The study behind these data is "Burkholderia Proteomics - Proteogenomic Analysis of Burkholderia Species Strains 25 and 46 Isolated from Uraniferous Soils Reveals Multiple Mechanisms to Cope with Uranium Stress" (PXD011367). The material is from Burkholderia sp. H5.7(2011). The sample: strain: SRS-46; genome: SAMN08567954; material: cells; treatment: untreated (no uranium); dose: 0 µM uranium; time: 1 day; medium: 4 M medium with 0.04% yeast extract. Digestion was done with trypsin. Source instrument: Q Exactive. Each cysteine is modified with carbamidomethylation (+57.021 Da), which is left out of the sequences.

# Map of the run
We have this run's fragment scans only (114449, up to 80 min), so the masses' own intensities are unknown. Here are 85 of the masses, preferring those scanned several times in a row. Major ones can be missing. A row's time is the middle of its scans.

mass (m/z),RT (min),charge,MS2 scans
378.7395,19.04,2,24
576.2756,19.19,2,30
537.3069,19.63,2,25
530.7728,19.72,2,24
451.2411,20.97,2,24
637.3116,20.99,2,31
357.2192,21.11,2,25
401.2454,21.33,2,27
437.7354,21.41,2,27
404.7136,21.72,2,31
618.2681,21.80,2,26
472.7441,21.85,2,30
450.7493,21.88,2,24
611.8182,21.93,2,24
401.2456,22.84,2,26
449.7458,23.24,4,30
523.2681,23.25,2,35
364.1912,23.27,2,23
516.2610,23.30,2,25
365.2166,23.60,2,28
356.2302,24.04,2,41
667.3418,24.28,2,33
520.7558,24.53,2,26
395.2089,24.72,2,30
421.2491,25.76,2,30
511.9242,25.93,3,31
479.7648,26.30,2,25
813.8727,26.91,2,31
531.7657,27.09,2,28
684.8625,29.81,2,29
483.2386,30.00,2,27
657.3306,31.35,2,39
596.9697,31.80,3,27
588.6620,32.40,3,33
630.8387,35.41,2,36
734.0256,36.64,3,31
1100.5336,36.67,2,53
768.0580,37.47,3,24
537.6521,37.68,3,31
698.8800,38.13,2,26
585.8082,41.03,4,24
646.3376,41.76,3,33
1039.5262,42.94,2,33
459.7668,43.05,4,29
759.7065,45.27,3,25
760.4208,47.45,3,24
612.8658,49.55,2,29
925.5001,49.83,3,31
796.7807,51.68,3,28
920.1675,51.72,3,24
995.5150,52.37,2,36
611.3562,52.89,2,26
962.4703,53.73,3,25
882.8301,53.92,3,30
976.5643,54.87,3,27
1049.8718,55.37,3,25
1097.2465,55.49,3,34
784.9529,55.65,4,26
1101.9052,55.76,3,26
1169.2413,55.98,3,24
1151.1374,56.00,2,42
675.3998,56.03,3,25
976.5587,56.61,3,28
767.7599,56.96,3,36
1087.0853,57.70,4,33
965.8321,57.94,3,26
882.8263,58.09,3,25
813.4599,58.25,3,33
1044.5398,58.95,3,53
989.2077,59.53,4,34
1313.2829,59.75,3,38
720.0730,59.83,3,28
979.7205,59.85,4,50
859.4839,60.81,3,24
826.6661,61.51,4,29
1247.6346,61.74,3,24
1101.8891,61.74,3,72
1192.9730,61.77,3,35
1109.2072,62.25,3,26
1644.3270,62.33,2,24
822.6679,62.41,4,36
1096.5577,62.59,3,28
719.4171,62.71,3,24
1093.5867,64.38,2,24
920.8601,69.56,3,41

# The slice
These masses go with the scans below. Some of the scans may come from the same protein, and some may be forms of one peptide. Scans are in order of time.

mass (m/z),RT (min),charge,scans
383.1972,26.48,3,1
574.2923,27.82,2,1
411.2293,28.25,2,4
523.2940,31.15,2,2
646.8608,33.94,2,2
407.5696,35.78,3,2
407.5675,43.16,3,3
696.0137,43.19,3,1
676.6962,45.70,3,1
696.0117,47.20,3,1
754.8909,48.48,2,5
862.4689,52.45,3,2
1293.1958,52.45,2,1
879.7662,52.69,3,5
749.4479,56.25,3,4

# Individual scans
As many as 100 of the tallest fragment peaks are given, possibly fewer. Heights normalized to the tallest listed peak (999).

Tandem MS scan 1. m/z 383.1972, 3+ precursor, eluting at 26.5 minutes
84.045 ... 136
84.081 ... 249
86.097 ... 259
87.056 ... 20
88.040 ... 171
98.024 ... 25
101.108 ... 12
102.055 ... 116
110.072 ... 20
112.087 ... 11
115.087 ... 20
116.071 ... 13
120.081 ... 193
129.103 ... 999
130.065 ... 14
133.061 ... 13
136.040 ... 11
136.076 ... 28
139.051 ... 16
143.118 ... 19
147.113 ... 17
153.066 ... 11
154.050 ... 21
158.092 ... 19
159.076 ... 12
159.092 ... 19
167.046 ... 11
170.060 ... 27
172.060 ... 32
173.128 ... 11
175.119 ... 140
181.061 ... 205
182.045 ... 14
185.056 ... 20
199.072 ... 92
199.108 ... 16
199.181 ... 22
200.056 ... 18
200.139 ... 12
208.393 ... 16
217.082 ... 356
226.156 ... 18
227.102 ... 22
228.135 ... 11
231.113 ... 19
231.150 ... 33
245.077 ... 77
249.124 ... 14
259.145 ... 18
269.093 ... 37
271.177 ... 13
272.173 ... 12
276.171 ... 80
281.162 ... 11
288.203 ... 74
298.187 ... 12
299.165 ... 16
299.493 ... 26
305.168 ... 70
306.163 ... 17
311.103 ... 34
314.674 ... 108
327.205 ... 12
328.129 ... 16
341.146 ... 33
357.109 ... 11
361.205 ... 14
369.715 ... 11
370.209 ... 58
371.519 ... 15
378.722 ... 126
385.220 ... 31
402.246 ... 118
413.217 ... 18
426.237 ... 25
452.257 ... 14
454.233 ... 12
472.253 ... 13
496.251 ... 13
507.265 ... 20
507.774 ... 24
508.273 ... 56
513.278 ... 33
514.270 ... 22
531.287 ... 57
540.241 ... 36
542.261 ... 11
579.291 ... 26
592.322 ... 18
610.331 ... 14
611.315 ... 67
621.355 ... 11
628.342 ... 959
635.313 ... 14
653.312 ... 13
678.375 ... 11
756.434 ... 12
Ions assigned: 175.119: y1 +R; 288.203: y2 +I; 402.246: y3 +N; 531.287: y4 +E; 628.342: y5 +P; 314.674: y5^2+; 756.434: y6 +K; 378.722: y6^2+; 452.257: y7^2+ +F; 245.077: b2 +DE; 158.092: y1-NH3; 271.177: y2-NH3; 385.220: y3-NH3; 513.278: y4-H2O; 610.331: y5-H2O; 611.315: y5-NH3; 306.163: y5-NH3^2+; 369.715: y6-H2O^2+; 370.209: y6-NH3^2+; 507.774: y8-H2O^2+; 88.040: a1; 217.082: a2; 199.108: int PE-CO; 200.139: int NI-CO; 226.156: int KP; 227.102: int PE; 228.135: int NI; 276.171: int FK; 341.146: int PEN; 454.233: int PENI; 84.045: imm(E-H2O); 84.081: imm(K-NH3); 86.097: imm(L/I); 87.056: imm(N); 101.108: imm(K); 102.055: imm(E); 112.087: imm(R-NH3); 120.081: imm(F)
Proposed sequence: DEFKPENIR
Confidence: very high, 99%

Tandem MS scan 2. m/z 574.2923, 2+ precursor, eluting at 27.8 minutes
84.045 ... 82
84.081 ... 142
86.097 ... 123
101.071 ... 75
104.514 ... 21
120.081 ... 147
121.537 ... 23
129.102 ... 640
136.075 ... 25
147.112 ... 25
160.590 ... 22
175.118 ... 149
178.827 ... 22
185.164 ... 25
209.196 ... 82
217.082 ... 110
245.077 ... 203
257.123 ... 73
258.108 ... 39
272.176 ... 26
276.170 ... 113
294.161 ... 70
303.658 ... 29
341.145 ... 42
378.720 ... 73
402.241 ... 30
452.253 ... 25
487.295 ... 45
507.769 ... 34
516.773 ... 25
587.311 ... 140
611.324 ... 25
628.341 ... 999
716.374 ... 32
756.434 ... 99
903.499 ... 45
Same neutral mass as scan 1, at another charge. Shared peaks include that scan's b2, y1, y3, y5, y6, y6^2+ and y7^2+.
Ions assigned: 175.118: y1 +R; 402.241: y3 +NI; 628.341: y5 +PE; 756.434: y6 +K; 378.720: y6^2+; 903.499: y7 +F; 452.253: y7^2+; 516.773: y8^2+ +E; 245.077: b2 +DE; 507.769: y8-H2O^2+; 217.082: a2; 276.170: int FK; 341.145: int PEN; 84.045: imm(E-H2O); 84.081: imm(K-NH3); 86.097: imm(L/I); 120.081: imm(F)
Proposed sequence: DEFKPENIR
Confidence: very high, 99%

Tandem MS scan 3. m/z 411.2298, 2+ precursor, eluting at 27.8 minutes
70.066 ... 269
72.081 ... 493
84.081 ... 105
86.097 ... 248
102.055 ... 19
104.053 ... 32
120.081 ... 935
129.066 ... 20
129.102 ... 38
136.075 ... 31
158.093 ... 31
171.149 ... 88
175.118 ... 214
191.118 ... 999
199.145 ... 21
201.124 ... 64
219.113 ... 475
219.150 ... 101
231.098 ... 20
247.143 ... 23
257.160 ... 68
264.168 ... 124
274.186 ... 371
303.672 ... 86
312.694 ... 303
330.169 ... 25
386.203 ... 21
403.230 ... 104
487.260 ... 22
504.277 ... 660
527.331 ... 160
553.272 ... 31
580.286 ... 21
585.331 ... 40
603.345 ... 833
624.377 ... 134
Ions assigned: 175.118: y1 +R; 274.186: y2 +V; 403.230: y3 +E; 504.277: y4 +T; 603.345: y5 +V; 219.113: b2 +AF; 158.093: y1-NH3; 257.160: y2-NH3; 386.203: y3-NH3; 585.331: y5-H2O; 191.118: a2; 201.124: int VT; 219.150: int FV-CO; 231.098: int TE; 247.143: int FV; 72.081: imm(V); 102.055: imm(E); 120.081: imm(F)
Proposed sequence: AFVTEVR
Confidence: very high, 99%

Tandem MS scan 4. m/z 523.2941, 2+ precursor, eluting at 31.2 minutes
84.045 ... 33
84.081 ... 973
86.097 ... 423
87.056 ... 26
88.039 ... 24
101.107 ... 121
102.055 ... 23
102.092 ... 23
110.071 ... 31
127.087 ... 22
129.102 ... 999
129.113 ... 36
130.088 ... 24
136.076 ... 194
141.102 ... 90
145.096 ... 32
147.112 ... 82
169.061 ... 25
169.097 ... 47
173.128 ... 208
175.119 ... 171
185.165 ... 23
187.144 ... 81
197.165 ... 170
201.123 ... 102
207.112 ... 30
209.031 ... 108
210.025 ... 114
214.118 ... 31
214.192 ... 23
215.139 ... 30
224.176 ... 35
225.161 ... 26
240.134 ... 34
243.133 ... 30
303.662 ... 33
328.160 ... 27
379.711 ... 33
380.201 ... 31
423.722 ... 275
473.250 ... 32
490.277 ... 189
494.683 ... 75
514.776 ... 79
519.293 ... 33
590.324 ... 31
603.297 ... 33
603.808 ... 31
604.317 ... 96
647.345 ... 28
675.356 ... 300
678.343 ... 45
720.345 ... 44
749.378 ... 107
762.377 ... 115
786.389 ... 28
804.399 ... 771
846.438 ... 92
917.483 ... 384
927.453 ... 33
Ions assigned: 175.119: y1 +R; 490.277: y4 +PFA; 604.317: y5 +N; 675.356: y6 +A; 804.399: y7 +E; 917.483: y8 +I; 473.250: y4-NH3; 786.389: y7-H2O; 224.176: b2-H2O; 225.161: b2-NH3; 101.107: a1; 214.192: a2; 514.776: precursor-NH3^2+; 84.045: imm(E-H2O); 84.081: imm(K-NH3); 86.097: imm(L/I); 87.056: imm(N); 102.055: imm(E); 129.113: imm(R)
Proposed sequence: KIEANPFAR
Confidence: very high, 99%

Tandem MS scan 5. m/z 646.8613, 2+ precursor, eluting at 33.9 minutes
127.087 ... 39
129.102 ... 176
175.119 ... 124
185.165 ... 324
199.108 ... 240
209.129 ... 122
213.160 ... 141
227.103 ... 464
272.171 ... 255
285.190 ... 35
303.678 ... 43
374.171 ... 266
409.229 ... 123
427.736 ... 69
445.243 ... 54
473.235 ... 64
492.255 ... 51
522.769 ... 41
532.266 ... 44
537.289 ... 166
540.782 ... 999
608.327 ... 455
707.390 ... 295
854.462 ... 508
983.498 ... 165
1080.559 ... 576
Ions assigned: 175.119: y1 +R; 272.171: y2 +P; 409.229: y3 +H; 537.289: y4 +Q; 608.327: y5 +A; 707.390: y6 +V; 854.462: y7 +F; 427.736: y7^2+; 983.498: y8 +E; 492.255: y8^2+; 1080.559: y9 +P; 540.782: y9^2+; 213.160: b2 +VL; 532.266: y9-NH3^2+; 185.165: a2; 199.108: int PE-CO; 227.103: int PE; 374.171: int PEF
Proposed sequence: VLPEFVAQHPR
Confidence: very high, 99%

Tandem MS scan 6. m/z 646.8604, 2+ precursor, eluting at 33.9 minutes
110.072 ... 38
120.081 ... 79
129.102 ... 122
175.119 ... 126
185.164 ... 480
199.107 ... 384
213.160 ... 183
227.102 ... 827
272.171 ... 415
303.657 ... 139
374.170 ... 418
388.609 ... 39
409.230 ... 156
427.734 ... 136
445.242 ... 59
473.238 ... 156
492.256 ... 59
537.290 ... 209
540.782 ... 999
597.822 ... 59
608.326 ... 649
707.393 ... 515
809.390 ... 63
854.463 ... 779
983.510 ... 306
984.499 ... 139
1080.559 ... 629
Same precursor as scan 5 and at about the same time. Shared peaks include that scan's y5, y6, y7, y7^2+, y8, y8^2+, y9 and y9^2+.
Ions assigned: 175.119: y1 +R; 272.171: y2 +P; 409.230: y3 +H; 537.290: y4 +Q; 608.326: y5 +A; 707.393: y6 +V; 854.463: y7 +F; 427.734: y7^2+; 983.510: y8 +E; 492.256: y8^2+; 1080.559: y9 +P; 540.782: y9^2+; 213.160: b2 +VL; 185.164: a2; 199.107: int PE-CO; 227.102: int PE; 374.170: int PEF; 473.238: int PEFV; 110.072: imm(H); 120.081: imm(F)
Proposed sequence: VLPEFVAQHPR
Confidence: very high, 99%

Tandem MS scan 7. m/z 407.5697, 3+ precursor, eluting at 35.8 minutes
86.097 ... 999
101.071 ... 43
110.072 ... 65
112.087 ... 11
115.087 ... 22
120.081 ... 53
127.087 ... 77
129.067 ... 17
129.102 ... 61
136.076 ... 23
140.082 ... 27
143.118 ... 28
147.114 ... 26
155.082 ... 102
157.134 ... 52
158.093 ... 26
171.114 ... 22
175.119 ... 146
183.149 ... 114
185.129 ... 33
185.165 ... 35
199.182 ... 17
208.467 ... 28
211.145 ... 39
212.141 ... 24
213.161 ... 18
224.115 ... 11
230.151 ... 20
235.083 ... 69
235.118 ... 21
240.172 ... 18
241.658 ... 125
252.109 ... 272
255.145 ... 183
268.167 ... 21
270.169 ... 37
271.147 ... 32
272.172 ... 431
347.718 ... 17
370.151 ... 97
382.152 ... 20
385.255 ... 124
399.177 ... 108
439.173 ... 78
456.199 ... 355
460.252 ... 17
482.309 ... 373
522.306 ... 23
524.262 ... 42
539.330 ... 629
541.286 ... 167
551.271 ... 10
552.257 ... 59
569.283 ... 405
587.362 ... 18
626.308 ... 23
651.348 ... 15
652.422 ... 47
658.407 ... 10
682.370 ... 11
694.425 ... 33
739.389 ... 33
Ions assigned: 175.119: y1 +R; 272.172: y2 +P; 385.255: y3 +I; 482.309: y4 +P; 241.658: y4^2+; 539.330: y5 +G; 270.169: y5^2+; 252.109: b2 +NH; 399.177: b3 +F; 456.199: b4 +G; 569.283: b5 +I; 682.370: b6 +I; 739.389: b7 +G; 158.093: y1-NH3; 255.145: y2-NH3; 522.306: y5-NH3; 235.083: b2-NH3; 382.152: b3-NH3; 439.173: b4-NH3; 551.271: b5-H2O; 552.257: b5-NH3; 224.115: a2; 541.286: a5; 127.087: int GP-CO; 143.118: int GI-CO; 155.082: int GP; 171.114: int GI; 183.149: int PI-CO; 211.145: int PI; 268.167: int IGP; 86.097: imm(L/I); 110.072: imm(H); 112.087: imm(R-NH3); 120.081: imm(F)
Proposed sequence: NHFGIIGPIPR
Confidence: very high, 99%

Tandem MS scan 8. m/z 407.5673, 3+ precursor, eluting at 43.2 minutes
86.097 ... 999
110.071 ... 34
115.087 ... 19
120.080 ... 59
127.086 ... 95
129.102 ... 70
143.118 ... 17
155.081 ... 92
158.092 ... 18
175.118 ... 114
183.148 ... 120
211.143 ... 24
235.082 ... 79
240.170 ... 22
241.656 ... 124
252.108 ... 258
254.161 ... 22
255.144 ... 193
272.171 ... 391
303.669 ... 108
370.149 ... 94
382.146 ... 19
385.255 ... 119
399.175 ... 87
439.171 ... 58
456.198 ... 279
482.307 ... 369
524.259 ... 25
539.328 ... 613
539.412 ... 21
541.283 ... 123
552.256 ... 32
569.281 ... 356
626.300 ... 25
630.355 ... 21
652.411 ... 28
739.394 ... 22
The same precursor as scan 7, but 7 min later. The peaks in common include that scan's b4, b5, y1, y2, y3, y4, y4^2+ and y5.
Ions assigned: 175.118: y1 +R; 272.171: y2 +P; 385.255: y3 +I; 482.307: y4 +P; 241.656: y4^2+; 539.328: y5 +G; 652.411: y6 +I; 252.108: b2 +NH; 399.175: b3 +F; 456.198: b4 +G; 569.281: b5 +I; 158.092: y1-NH3; 254.161: y2-H2O; 255.144: y2-NH3; 235.082: b2-NH3; 382.146: b3-NH3; 439.171: b4-NH3; 552.256: b5-NH3; 541.283: a5; 127.086: int GP-CO; 155.081: int GP; 183.148: int PI-CO; 211.143: int PI; 86.097: imm(L/I); 110.071: imm(H); 120.080: imm(F)
Proposed sequence: NHFGIIGPIPR
Confidence: very high, 99%

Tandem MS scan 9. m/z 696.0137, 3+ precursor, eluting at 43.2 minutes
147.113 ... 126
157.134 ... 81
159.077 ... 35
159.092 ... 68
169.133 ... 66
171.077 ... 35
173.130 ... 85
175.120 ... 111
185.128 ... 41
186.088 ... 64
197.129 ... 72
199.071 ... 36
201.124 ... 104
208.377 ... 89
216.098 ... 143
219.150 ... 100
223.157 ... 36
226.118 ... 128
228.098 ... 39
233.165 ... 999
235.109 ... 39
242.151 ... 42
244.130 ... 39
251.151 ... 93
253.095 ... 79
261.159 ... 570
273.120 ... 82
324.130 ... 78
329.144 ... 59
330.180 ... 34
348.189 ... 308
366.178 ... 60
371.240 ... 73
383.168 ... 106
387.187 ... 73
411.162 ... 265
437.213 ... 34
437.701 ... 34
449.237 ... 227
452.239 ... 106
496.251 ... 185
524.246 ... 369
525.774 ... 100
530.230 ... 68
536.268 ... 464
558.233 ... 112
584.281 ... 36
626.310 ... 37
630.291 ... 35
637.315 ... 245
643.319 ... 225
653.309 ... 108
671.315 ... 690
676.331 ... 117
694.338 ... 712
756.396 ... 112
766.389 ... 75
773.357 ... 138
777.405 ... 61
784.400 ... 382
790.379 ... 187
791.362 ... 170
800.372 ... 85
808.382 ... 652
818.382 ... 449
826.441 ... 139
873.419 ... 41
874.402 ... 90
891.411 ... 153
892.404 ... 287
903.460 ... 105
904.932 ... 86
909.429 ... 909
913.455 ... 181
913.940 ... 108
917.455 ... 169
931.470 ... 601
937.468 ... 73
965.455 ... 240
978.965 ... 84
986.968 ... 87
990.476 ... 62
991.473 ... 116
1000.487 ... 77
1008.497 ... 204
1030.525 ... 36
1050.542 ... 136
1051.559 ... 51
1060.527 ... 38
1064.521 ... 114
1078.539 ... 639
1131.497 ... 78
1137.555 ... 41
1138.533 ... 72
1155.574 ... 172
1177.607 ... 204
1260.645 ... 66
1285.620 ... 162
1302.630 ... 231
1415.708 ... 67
Ions assigned: 147.113: y1 +K; 449.237: y4 +TSN; 536.268: y5 +S; 637.315: y6 +T; 694.338: y7 +G; 808.382: y8 +N; 909.429: y9 +T; 1008.497: y10 +V; 1155.574: y11 +F; 1302.630: y12 +F; 1415.708: y13 +L; 986.968: y18^2+; 261.159: b2 +IF; 348.189: b3 +S; 671.315: b6 +ADH; 784.400: b7 +L; 931.470: b8 +F; 1078.539: b9 +F; 1177.607: b10 +V; 244.130: y2-NH3; 676.331: y7-H2O; 791.362: y8-NH3; 891.411: y9-H2O; 892.404: y9-NH3; 991.473: y10-NH3; 1137.555: y11-H2O; 1138.533: y11-NH3; 1285.620: y12-NH3; 330.180: b3-H2O; 653.309: b6-H2O; 766.389: b7-H2O; 1060.527: b9-H2O; 1260.645: b11-H2O; 904.932: b17-NH3^2+; 233.165: a2; 643.319: a6; 1050.542: a9; 159.077: int SA; 173.130: int VT-CO; 201.124: int VT; 216.098: int TN; 223.157: int HL-CO; 235.109: int FS; 251.151: int HL; 253.095: int DH; 273.120: int TNG; 324.130: int ADH; 366.178: int DHL; 411.162: int SADH; 437.213: int ADHL
Proposed sequence: IFSADHLFFVTNGTSTSNK
Confidence: very high, 99%

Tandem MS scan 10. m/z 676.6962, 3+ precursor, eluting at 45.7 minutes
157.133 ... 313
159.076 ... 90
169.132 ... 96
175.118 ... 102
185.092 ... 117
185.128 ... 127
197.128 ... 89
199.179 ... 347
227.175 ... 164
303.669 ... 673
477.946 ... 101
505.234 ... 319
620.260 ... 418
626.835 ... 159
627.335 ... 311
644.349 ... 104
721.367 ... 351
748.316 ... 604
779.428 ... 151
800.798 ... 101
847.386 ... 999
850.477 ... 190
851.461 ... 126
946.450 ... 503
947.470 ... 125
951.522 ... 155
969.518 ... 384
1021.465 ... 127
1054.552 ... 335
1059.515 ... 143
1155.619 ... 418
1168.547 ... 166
Ions assigned: 175.118: y1 +R; 505.234: y4 +SEN; 620.260: y5 +D; 748.316: y6 +Q; 847.386: y7 +V; 946.450: y8 +V; 227.175: b2 +LL; 951.522: b10-H2O; 199.179: a2; 157.133: int LA-CO; 159.076: int AS; 185.128: int LA
Proposed sequence: LLAGISQASQIVVQDSENR
Confidence: high, 90%

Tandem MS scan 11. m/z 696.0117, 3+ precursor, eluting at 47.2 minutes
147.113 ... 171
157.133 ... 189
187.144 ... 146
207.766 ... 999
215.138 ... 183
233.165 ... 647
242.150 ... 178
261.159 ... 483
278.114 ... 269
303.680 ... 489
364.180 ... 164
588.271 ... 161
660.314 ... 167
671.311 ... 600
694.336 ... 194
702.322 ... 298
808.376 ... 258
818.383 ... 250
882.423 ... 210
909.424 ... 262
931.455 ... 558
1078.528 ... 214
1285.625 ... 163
Same precursor as scan 9, but 4 min later. Shared peaks include that scan's b2, b6, b8, b9, y1, y7, y8 and y9.
Ions assigned: 147.113: y1 +K; 694.336: y7; 808.376: y8 +N; 909.424: y9 +T; 261.159: b2 +IF; 671.311: b6; 931.455: b8 +LF; 1078.528: b9 +F; 233.165: a2
Proposed sequence: IFSADHLFFVTNGTSTSNK
Confidence: high, 90%

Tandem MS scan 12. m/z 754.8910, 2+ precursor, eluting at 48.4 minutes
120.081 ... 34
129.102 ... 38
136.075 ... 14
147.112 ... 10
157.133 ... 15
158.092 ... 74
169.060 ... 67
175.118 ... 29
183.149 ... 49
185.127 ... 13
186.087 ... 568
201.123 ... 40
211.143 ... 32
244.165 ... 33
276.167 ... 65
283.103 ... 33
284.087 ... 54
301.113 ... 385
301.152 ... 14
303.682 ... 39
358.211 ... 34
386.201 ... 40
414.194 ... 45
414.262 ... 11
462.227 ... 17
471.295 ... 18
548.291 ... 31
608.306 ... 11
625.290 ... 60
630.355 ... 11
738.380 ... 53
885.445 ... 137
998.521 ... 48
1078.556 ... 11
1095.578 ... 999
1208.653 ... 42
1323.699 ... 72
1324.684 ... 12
Ions assigned: 175.118: y1 +R; 276.167: y2 +T; 462.227: y4 +GE; 625.290: y5 +Y; 738.380: y6 +L; 885.445: y7 +F; 998.521: y8 +I; 1095.578: y9 +P; 548.291: y9^2+; 1208.653: y10 +I; 1323.699: y11 +D; 186.087: b2 +NA; 301.113: b3 +D; 414.194: b4 +I; 1078.556: y9-NH3; 169.060: b2-NH3; 283.103: b3-H2O; 284.087: b3-NH3; 158.092: a2; 386.201: a4; 183.149: int IP-CO; 211.143: int IP; 358.211: int PIF; 471.295: int IPIF; 120.081: imm(F); 136.075: imm(Y)
Proposed sequence: NADIPIFLYGETR
Confidence: very high, 99%

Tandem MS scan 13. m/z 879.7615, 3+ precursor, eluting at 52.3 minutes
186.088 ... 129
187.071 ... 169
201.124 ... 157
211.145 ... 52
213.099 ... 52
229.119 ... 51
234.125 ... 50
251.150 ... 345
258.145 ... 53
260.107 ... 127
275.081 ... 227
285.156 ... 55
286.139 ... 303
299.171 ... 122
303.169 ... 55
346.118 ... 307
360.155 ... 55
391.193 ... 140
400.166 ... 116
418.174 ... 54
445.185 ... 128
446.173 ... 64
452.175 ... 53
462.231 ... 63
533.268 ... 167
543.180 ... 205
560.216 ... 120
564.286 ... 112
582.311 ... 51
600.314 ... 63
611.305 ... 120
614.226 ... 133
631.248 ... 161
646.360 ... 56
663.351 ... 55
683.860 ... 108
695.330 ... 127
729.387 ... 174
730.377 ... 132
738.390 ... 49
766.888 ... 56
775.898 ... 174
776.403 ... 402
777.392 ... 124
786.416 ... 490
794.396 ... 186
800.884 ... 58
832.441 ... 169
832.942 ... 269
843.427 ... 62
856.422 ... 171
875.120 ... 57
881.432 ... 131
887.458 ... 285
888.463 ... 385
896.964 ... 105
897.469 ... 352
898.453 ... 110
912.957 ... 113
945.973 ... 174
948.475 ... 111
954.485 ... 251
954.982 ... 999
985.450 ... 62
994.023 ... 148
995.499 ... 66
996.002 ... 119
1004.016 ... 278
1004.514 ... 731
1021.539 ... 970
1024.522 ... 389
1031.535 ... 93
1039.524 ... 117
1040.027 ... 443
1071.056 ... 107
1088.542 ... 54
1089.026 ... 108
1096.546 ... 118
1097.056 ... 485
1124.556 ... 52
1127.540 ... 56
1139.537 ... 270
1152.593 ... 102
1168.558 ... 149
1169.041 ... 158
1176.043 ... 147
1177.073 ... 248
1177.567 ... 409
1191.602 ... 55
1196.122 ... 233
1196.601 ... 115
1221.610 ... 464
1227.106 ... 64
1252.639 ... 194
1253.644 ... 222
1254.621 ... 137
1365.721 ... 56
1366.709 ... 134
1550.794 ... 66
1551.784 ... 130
Ions assigned: 391.193: y3 +SER; 462.231: y4 +A; 533.268: y5 +A; 729.387: y7 +PV; 786.416: y8 +G; 887.458: y9 +T; 1024.522: y10 +H; 1139.537: y11 +D; 1252.639: y12 +L; 1365.721: y13 +L; 1550.794: y15 +GQ; 775.898: y15^2+; 832.441: y16^2+ +L; 896.964: y17^2+ +E; 954.485: y18^2+ +D; 1004.016: y19^2+ +V; 1039.524: y20^2+ +A; 1096.546: y21^2+ +N; 187.071: b2 +AD; 286.139: b3 +V; 446.173: b4 +C; 560.216: b5 +N; 631.248: b6 +A; 1088.542: b21^2+; 738.390: y14-H2O^2+; 766.888: y15-H2O^2+; 888.463: y17-NH3^2+; 945.973: y18-NH3^2+; 995.499: y19-NH3^2+; 543.180: b5-NH3; 614.226: b6-NH3; 258.145: a3; 418.174: a4; 285.156: int NAV; 299.171: int LGQ; 346.118: int CNA; 445.185: int VCNA; 832.942: y16^2+ M+1; 996.002: y19-NH3^2+ M+1; 1253.644: y12 M+1
Proposed sequence: ADVCNAVDELGQLLDHTGPVAASER
Confidence: very high, 99%

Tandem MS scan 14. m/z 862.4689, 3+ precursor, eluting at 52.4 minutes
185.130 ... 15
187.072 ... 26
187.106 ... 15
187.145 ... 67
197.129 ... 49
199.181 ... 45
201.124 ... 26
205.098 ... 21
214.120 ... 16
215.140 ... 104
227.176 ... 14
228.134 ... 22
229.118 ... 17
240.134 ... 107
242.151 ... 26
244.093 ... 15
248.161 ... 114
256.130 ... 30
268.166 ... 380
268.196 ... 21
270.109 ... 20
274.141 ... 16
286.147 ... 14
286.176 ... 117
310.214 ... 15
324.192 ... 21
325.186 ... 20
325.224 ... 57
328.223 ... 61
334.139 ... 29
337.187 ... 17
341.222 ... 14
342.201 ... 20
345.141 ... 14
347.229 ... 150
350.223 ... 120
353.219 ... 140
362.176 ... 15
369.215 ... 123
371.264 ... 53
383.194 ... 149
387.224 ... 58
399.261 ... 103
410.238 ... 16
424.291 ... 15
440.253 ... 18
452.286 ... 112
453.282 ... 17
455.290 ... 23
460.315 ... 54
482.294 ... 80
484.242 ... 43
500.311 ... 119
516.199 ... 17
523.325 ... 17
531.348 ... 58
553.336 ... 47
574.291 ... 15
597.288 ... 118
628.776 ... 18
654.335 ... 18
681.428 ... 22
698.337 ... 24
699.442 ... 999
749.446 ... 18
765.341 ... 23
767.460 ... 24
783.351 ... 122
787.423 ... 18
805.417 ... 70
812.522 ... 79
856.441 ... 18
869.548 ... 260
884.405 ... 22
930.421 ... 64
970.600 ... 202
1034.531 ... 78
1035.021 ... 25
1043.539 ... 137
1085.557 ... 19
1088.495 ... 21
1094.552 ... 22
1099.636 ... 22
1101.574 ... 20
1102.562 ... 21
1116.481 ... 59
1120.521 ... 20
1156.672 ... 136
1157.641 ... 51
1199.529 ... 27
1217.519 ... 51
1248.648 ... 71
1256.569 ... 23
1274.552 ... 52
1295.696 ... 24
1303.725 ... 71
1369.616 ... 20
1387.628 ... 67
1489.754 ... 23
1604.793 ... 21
Ions assigned: 248.161: y2 +TK; 347.229: y3 +V; 460.315: y4 +I; 531.348: y5 +A; 699.442: y7 +PA; 350.223: y7^2+; 812.522: y8 +I; 869.548: y9 +G; 970.600: y10 +T; 1099.636: y11 +E; 1156.672: y12 +G; 1303.725: y13 +F; 1604.793: y16 +DGE; 1043.539: y21^2+; 286.176: b3 +ATI; 399.261: b4 +I; 500.311: b5 +T; 767.460: b8 +PGL; 681.428: y7-H2O; 341.222: y7-H2O^2+; 1034.531: y21-H2O^2+; 1035.021: y21-NH3^2+; 1085.557: y22-NH3^2+; 1248.648: y25-H2O^2+; 268.166: b3-H2O; 482.294: b5-H2O; 749.446: b8-H2O; 371.264: a4; 856.441: precursor-H2O^3+; 185.130: int AI; 187.072: int GE; 187.145: int TI-CO; 197.129: int TI-H2O; 199.181: int II-CO; 201.124: int VT; 205.098: int FG; 215.140: int TI; 227.176: int II; 229.118: int LD; 240.134: int PAA; 256.130: int TPG; 310.214: int TII-H2O; 328.223: int TII; 334.139: int GEF; 345.141: int GETG; 353.219: int IPAA; 369.215: int ITPG; 383.194: int PGLD; 452.286: int PAAIV; 553.336: int PAAIVT; 597.288: int PGLDVD
Proposed sequence: ATIITPGLDVDGEFGETGIPAAIVTK
Confidence: very high, 99%

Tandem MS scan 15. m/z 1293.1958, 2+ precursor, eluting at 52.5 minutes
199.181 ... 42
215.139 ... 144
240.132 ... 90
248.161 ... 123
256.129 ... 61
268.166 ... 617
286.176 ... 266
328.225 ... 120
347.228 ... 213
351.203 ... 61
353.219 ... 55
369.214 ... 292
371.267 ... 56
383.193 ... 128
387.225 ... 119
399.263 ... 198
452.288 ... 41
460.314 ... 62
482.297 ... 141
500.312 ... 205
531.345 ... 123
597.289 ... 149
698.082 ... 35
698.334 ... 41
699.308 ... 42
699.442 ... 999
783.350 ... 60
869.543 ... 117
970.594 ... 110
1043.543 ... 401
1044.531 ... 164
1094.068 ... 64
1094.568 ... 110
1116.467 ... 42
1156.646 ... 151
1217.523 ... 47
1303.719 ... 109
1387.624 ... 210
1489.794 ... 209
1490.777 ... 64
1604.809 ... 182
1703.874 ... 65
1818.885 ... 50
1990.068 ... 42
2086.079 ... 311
Same neutral mass as scan 14, at another charge and at about the same time. The peaks in common include scan 14's y4, y5, y7, y9, y10, y13, y16 and y21^2+.
Ions assigned: 248.161: y2 +TK; 347.228: y3 +V; 460.314: y4 +I; 531.345: y5 +A; 699.442: y7 +PA; 869.543: y9 +GI; 970.594: y10 +T; 1156.646: y12 +GE; 1303.719: y13 +F; 1489.794: y15 +GE; 1604.809: y16 +D; 1703.874: y17 +V; 1818.885: y18 +D; 2086.079: y21 +PGL; 1043.543: y21^2+; 1094.068: y22^2+ +T; 286.176: b3 +ATI; 399.263: b4 +I; 500.312: b5 +T; 268.166: b3-H2O; 482.297: b5-H2O; 371.267: a4; 215.139: int TI; 240.132: int PAA; 256.129: int TPG; 328.225: int TII; 353.219: int IPAA; 369.214: int ITPG; 383.193: int PGLD; 452.288: int PAAIV; 597.289: int PGLDVD; 1094.568: y22^2+ M+1
Proposed sequence: ATIITPGLDVDGEFGETGIPAAIVTK
Confidence: very high, 99%

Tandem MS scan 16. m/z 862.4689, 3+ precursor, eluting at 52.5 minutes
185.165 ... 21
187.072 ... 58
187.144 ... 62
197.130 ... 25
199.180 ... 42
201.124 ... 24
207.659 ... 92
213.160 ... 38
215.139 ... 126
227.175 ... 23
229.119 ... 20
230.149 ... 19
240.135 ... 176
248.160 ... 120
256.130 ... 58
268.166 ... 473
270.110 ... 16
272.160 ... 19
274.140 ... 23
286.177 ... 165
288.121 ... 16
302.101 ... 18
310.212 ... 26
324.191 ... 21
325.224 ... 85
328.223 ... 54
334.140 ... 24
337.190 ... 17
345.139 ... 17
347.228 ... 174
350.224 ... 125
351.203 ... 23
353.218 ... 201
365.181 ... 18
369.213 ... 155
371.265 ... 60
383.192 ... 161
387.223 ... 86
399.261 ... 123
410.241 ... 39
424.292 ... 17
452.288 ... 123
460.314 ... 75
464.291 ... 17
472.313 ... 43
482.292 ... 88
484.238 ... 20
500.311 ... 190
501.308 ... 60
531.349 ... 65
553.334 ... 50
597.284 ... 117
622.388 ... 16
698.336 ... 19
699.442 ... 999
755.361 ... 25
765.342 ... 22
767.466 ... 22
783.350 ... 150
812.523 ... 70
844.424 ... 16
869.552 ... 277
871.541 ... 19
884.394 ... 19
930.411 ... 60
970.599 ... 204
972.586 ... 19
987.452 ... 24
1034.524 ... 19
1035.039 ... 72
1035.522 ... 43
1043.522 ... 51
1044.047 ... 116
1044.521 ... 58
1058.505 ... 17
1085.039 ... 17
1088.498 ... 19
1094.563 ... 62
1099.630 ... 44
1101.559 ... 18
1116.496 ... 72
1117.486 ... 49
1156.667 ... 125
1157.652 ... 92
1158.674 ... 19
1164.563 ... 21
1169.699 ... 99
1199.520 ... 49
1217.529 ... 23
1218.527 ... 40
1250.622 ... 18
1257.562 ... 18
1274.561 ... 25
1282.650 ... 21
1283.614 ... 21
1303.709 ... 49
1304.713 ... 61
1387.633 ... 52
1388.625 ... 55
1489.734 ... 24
The same precursor as scan 14 and at about the same time. The peaks in common include that scan's y7^2+, y8, y9, y10, y11, y12, y13 and y21^2+.
Ions assigned: 248.160: y2 +TK; 347.228: y3 +V; 460.314: y4 +I; 531.349: y5 +A; 699.442: y7 +PA; 350.224: y7^2+; 812.523: y8 +I; 869.552: y9 +G; 970.599: y10 +T; 1099.630: y11 +E; 1156.667: y12 +G; 1303.709: y13 +F; 1043.522: y21^2+; 286.177: b3 +ATI; 399.261: b4 +I; 500.311: b5 +T; 767.466: b8 +PGL; 1282.650: b13; 230.149: y2-H2O; 1034.524: y21-H2O^2+; 1035.039: y21-NH3^2+; 268.166: b3-H2O; 482.292: b5-H2O; 371.265: a4; 472.313: a5; 185.165: int IV-CO; 187.072: int GE; 187.144: int TI-CO; 197.130: int TI-H2O; 199.180: int II-CO; 201.124: int VT; 213.160: int IV; 215.139: int TI; 227.175: int II; 229.119: int LD; 240.135: int PAA; 256.130: int TPG; 270.110: int GET-H2O; 272.160: int TGI; 288.121: int GET; 302.101: int DGE; 310.212: int TII-H2O; 328.223: int TII; 334.140: int GEF; 345.139: int GETG; 353.218: int IPAA; 369.213: int ITPG; 383.192: int PGLD; 452.288: int PAAIV; 553.334: int PAAIVT; 597.284: int PGLDVD; 1304.713: y13 M+1
Proposed sequence: ATIITPGLDVDGEFGETGIPAAIVTK
Confidence: very high, 99%

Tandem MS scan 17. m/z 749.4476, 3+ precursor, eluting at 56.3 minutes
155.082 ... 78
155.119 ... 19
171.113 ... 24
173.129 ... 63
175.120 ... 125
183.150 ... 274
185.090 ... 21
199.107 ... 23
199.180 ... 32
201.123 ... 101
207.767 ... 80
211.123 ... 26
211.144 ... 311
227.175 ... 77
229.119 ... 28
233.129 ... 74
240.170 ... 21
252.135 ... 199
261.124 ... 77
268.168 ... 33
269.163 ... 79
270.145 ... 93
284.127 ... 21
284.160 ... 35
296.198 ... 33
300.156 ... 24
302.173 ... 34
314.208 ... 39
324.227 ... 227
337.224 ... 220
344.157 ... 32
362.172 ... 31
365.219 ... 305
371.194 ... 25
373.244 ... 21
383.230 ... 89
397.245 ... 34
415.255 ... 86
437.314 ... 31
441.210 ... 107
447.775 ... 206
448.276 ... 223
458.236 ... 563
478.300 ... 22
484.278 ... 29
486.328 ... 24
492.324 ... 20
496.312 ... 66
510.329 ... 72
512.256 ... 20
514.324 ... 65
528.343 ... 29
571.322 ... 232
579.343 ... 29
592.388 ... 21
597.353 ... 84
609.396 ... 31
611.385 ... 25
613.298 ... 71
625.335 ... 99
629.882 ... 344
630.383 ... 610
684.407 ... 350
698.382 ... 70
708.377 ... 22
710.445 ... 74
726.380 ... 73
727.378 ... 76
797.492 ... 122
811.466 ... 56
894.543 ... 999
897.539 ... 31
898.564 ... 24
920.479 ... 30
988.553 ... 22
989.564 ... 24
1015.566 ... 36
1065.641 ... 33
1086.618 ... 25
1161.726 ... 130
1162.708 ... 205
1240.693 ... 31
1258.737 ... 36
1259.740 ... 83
Ions assigned: 175.120: y1 +R; 458.236: y4 +PGE; 571.322: y5 +I; 684.407: y6 +L; 797.492: y7 +L; 894.543: y8 +P; 447.775: y8^2+; 629.882: y12^2+; 201.123: b2 +VT; 514.324: b5 +SIL; 344.157: y3-NH3; 441.210: y4-NH3; 270.145: b3-H2O; 383.230: b4-H2O; 496.312: b5-H2O; 609.396: b6-H2O; 710.445: b7-H2O; 173.129: a2; 486.328: a5; 155.082: int PG; 171.113: int GI; 183.150: int IP-CO; 199.107: int TP; 199.180: int IL-CO; 211.144: int IP; 227.175: int IL; 233.129: int PY-CO; 252.135: int PPG; 261.124: int PY; 268.168: int PGI; 284.127: int PGE; 284.160: int TSI-H2O; 296.198: int SIL-H2O; 302.173: int TSI; 314.208: int SIL; 324.227: int IPL; 362.172: int TPY; 365.219: int PPGI; 415.255: int TSIL; 437.314: int IPLL; 478.300: int PGIPL; 625.335: int PYPPGI; 448.276: y8^2+ M+1
Proposed sequence: VTSILLTPYPPGIPLLIPGER
Confidence: high, 90%

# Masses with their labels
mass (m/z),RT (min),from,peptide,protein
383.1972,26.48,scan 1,DEFKPENIR,Lysine decarboxylase (A0A0J5WJ80)
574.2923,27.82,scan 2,DEFKPENIR,Lysine decarboxylase (A0A0J5WJ80)
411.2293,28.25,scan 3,AFVTEVR,Lysine decarboxylase (A0A0J5WJ80)
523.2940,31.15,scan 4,KIEANPFAR,Lysine decarboxylase (A0A0J5WJ80)
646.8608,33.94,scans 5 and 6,VLPEFVAQHPR,Lysine decarboxylase (A0A0J5WJ80)
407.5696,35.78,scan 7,NHFGIIGPIPR,Lysine decarboxylase (A0A0J5WJ80)
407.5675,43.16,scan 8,NHFGIIGPIPR,Lysine decarboxylase (A0A0J5WJ80)
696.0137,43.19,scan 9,IFSADHLFFVTNGTSTSNK,Lysine decarboxylase (A0A0J5WJ80)
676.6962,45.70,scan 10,LLAGISQASQIVVQDSENR,Lysine decarboxylase (A0A0J5WJ80)
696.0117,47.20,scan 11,IFSADHLFFVTNGTSTSNK,Lysine decarboxylase (A0A0J5WJ80)
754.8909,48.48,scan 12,NADIPIFLYGETR,Lysine decarboxylase (A0A0J5WJ80)
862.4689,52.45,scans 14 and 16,ATIITPGLDVDGEFGETGIPAAIVTK,Lysine decarboxylase (A0A0J5WJ80)
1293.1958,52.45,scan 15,ATIITPGLDVDGEFGETGIPAAIVTK,Lysine decarboxylase (A0A0J5WJ80)
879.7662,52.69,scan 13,ADVCNAVDELGQLLDHTGPVAASER,Lysine decarboxylase (A0A0J5WJ80)
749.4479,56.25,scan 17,VTSILLTPYPPGIPLLIPGER,Lysine decarboxylase (A0A0J5WJ80)

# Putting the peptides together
- Scans 1, 2, 3, 4, 5, 6, 7, 8, 9, 10, 11, 12, 13, 14, 15, 16 and 17: 11 peptides of Lysine decarboxylase (VL15_30245, A0A0J5WJ80, Burkholderia cepacia). These scans cover residues 92-98, 101-113, 205-229, 234-252, 294-313, 315-323, 407-425, 540-565, 618-628 and 692-712 of its 759 residues.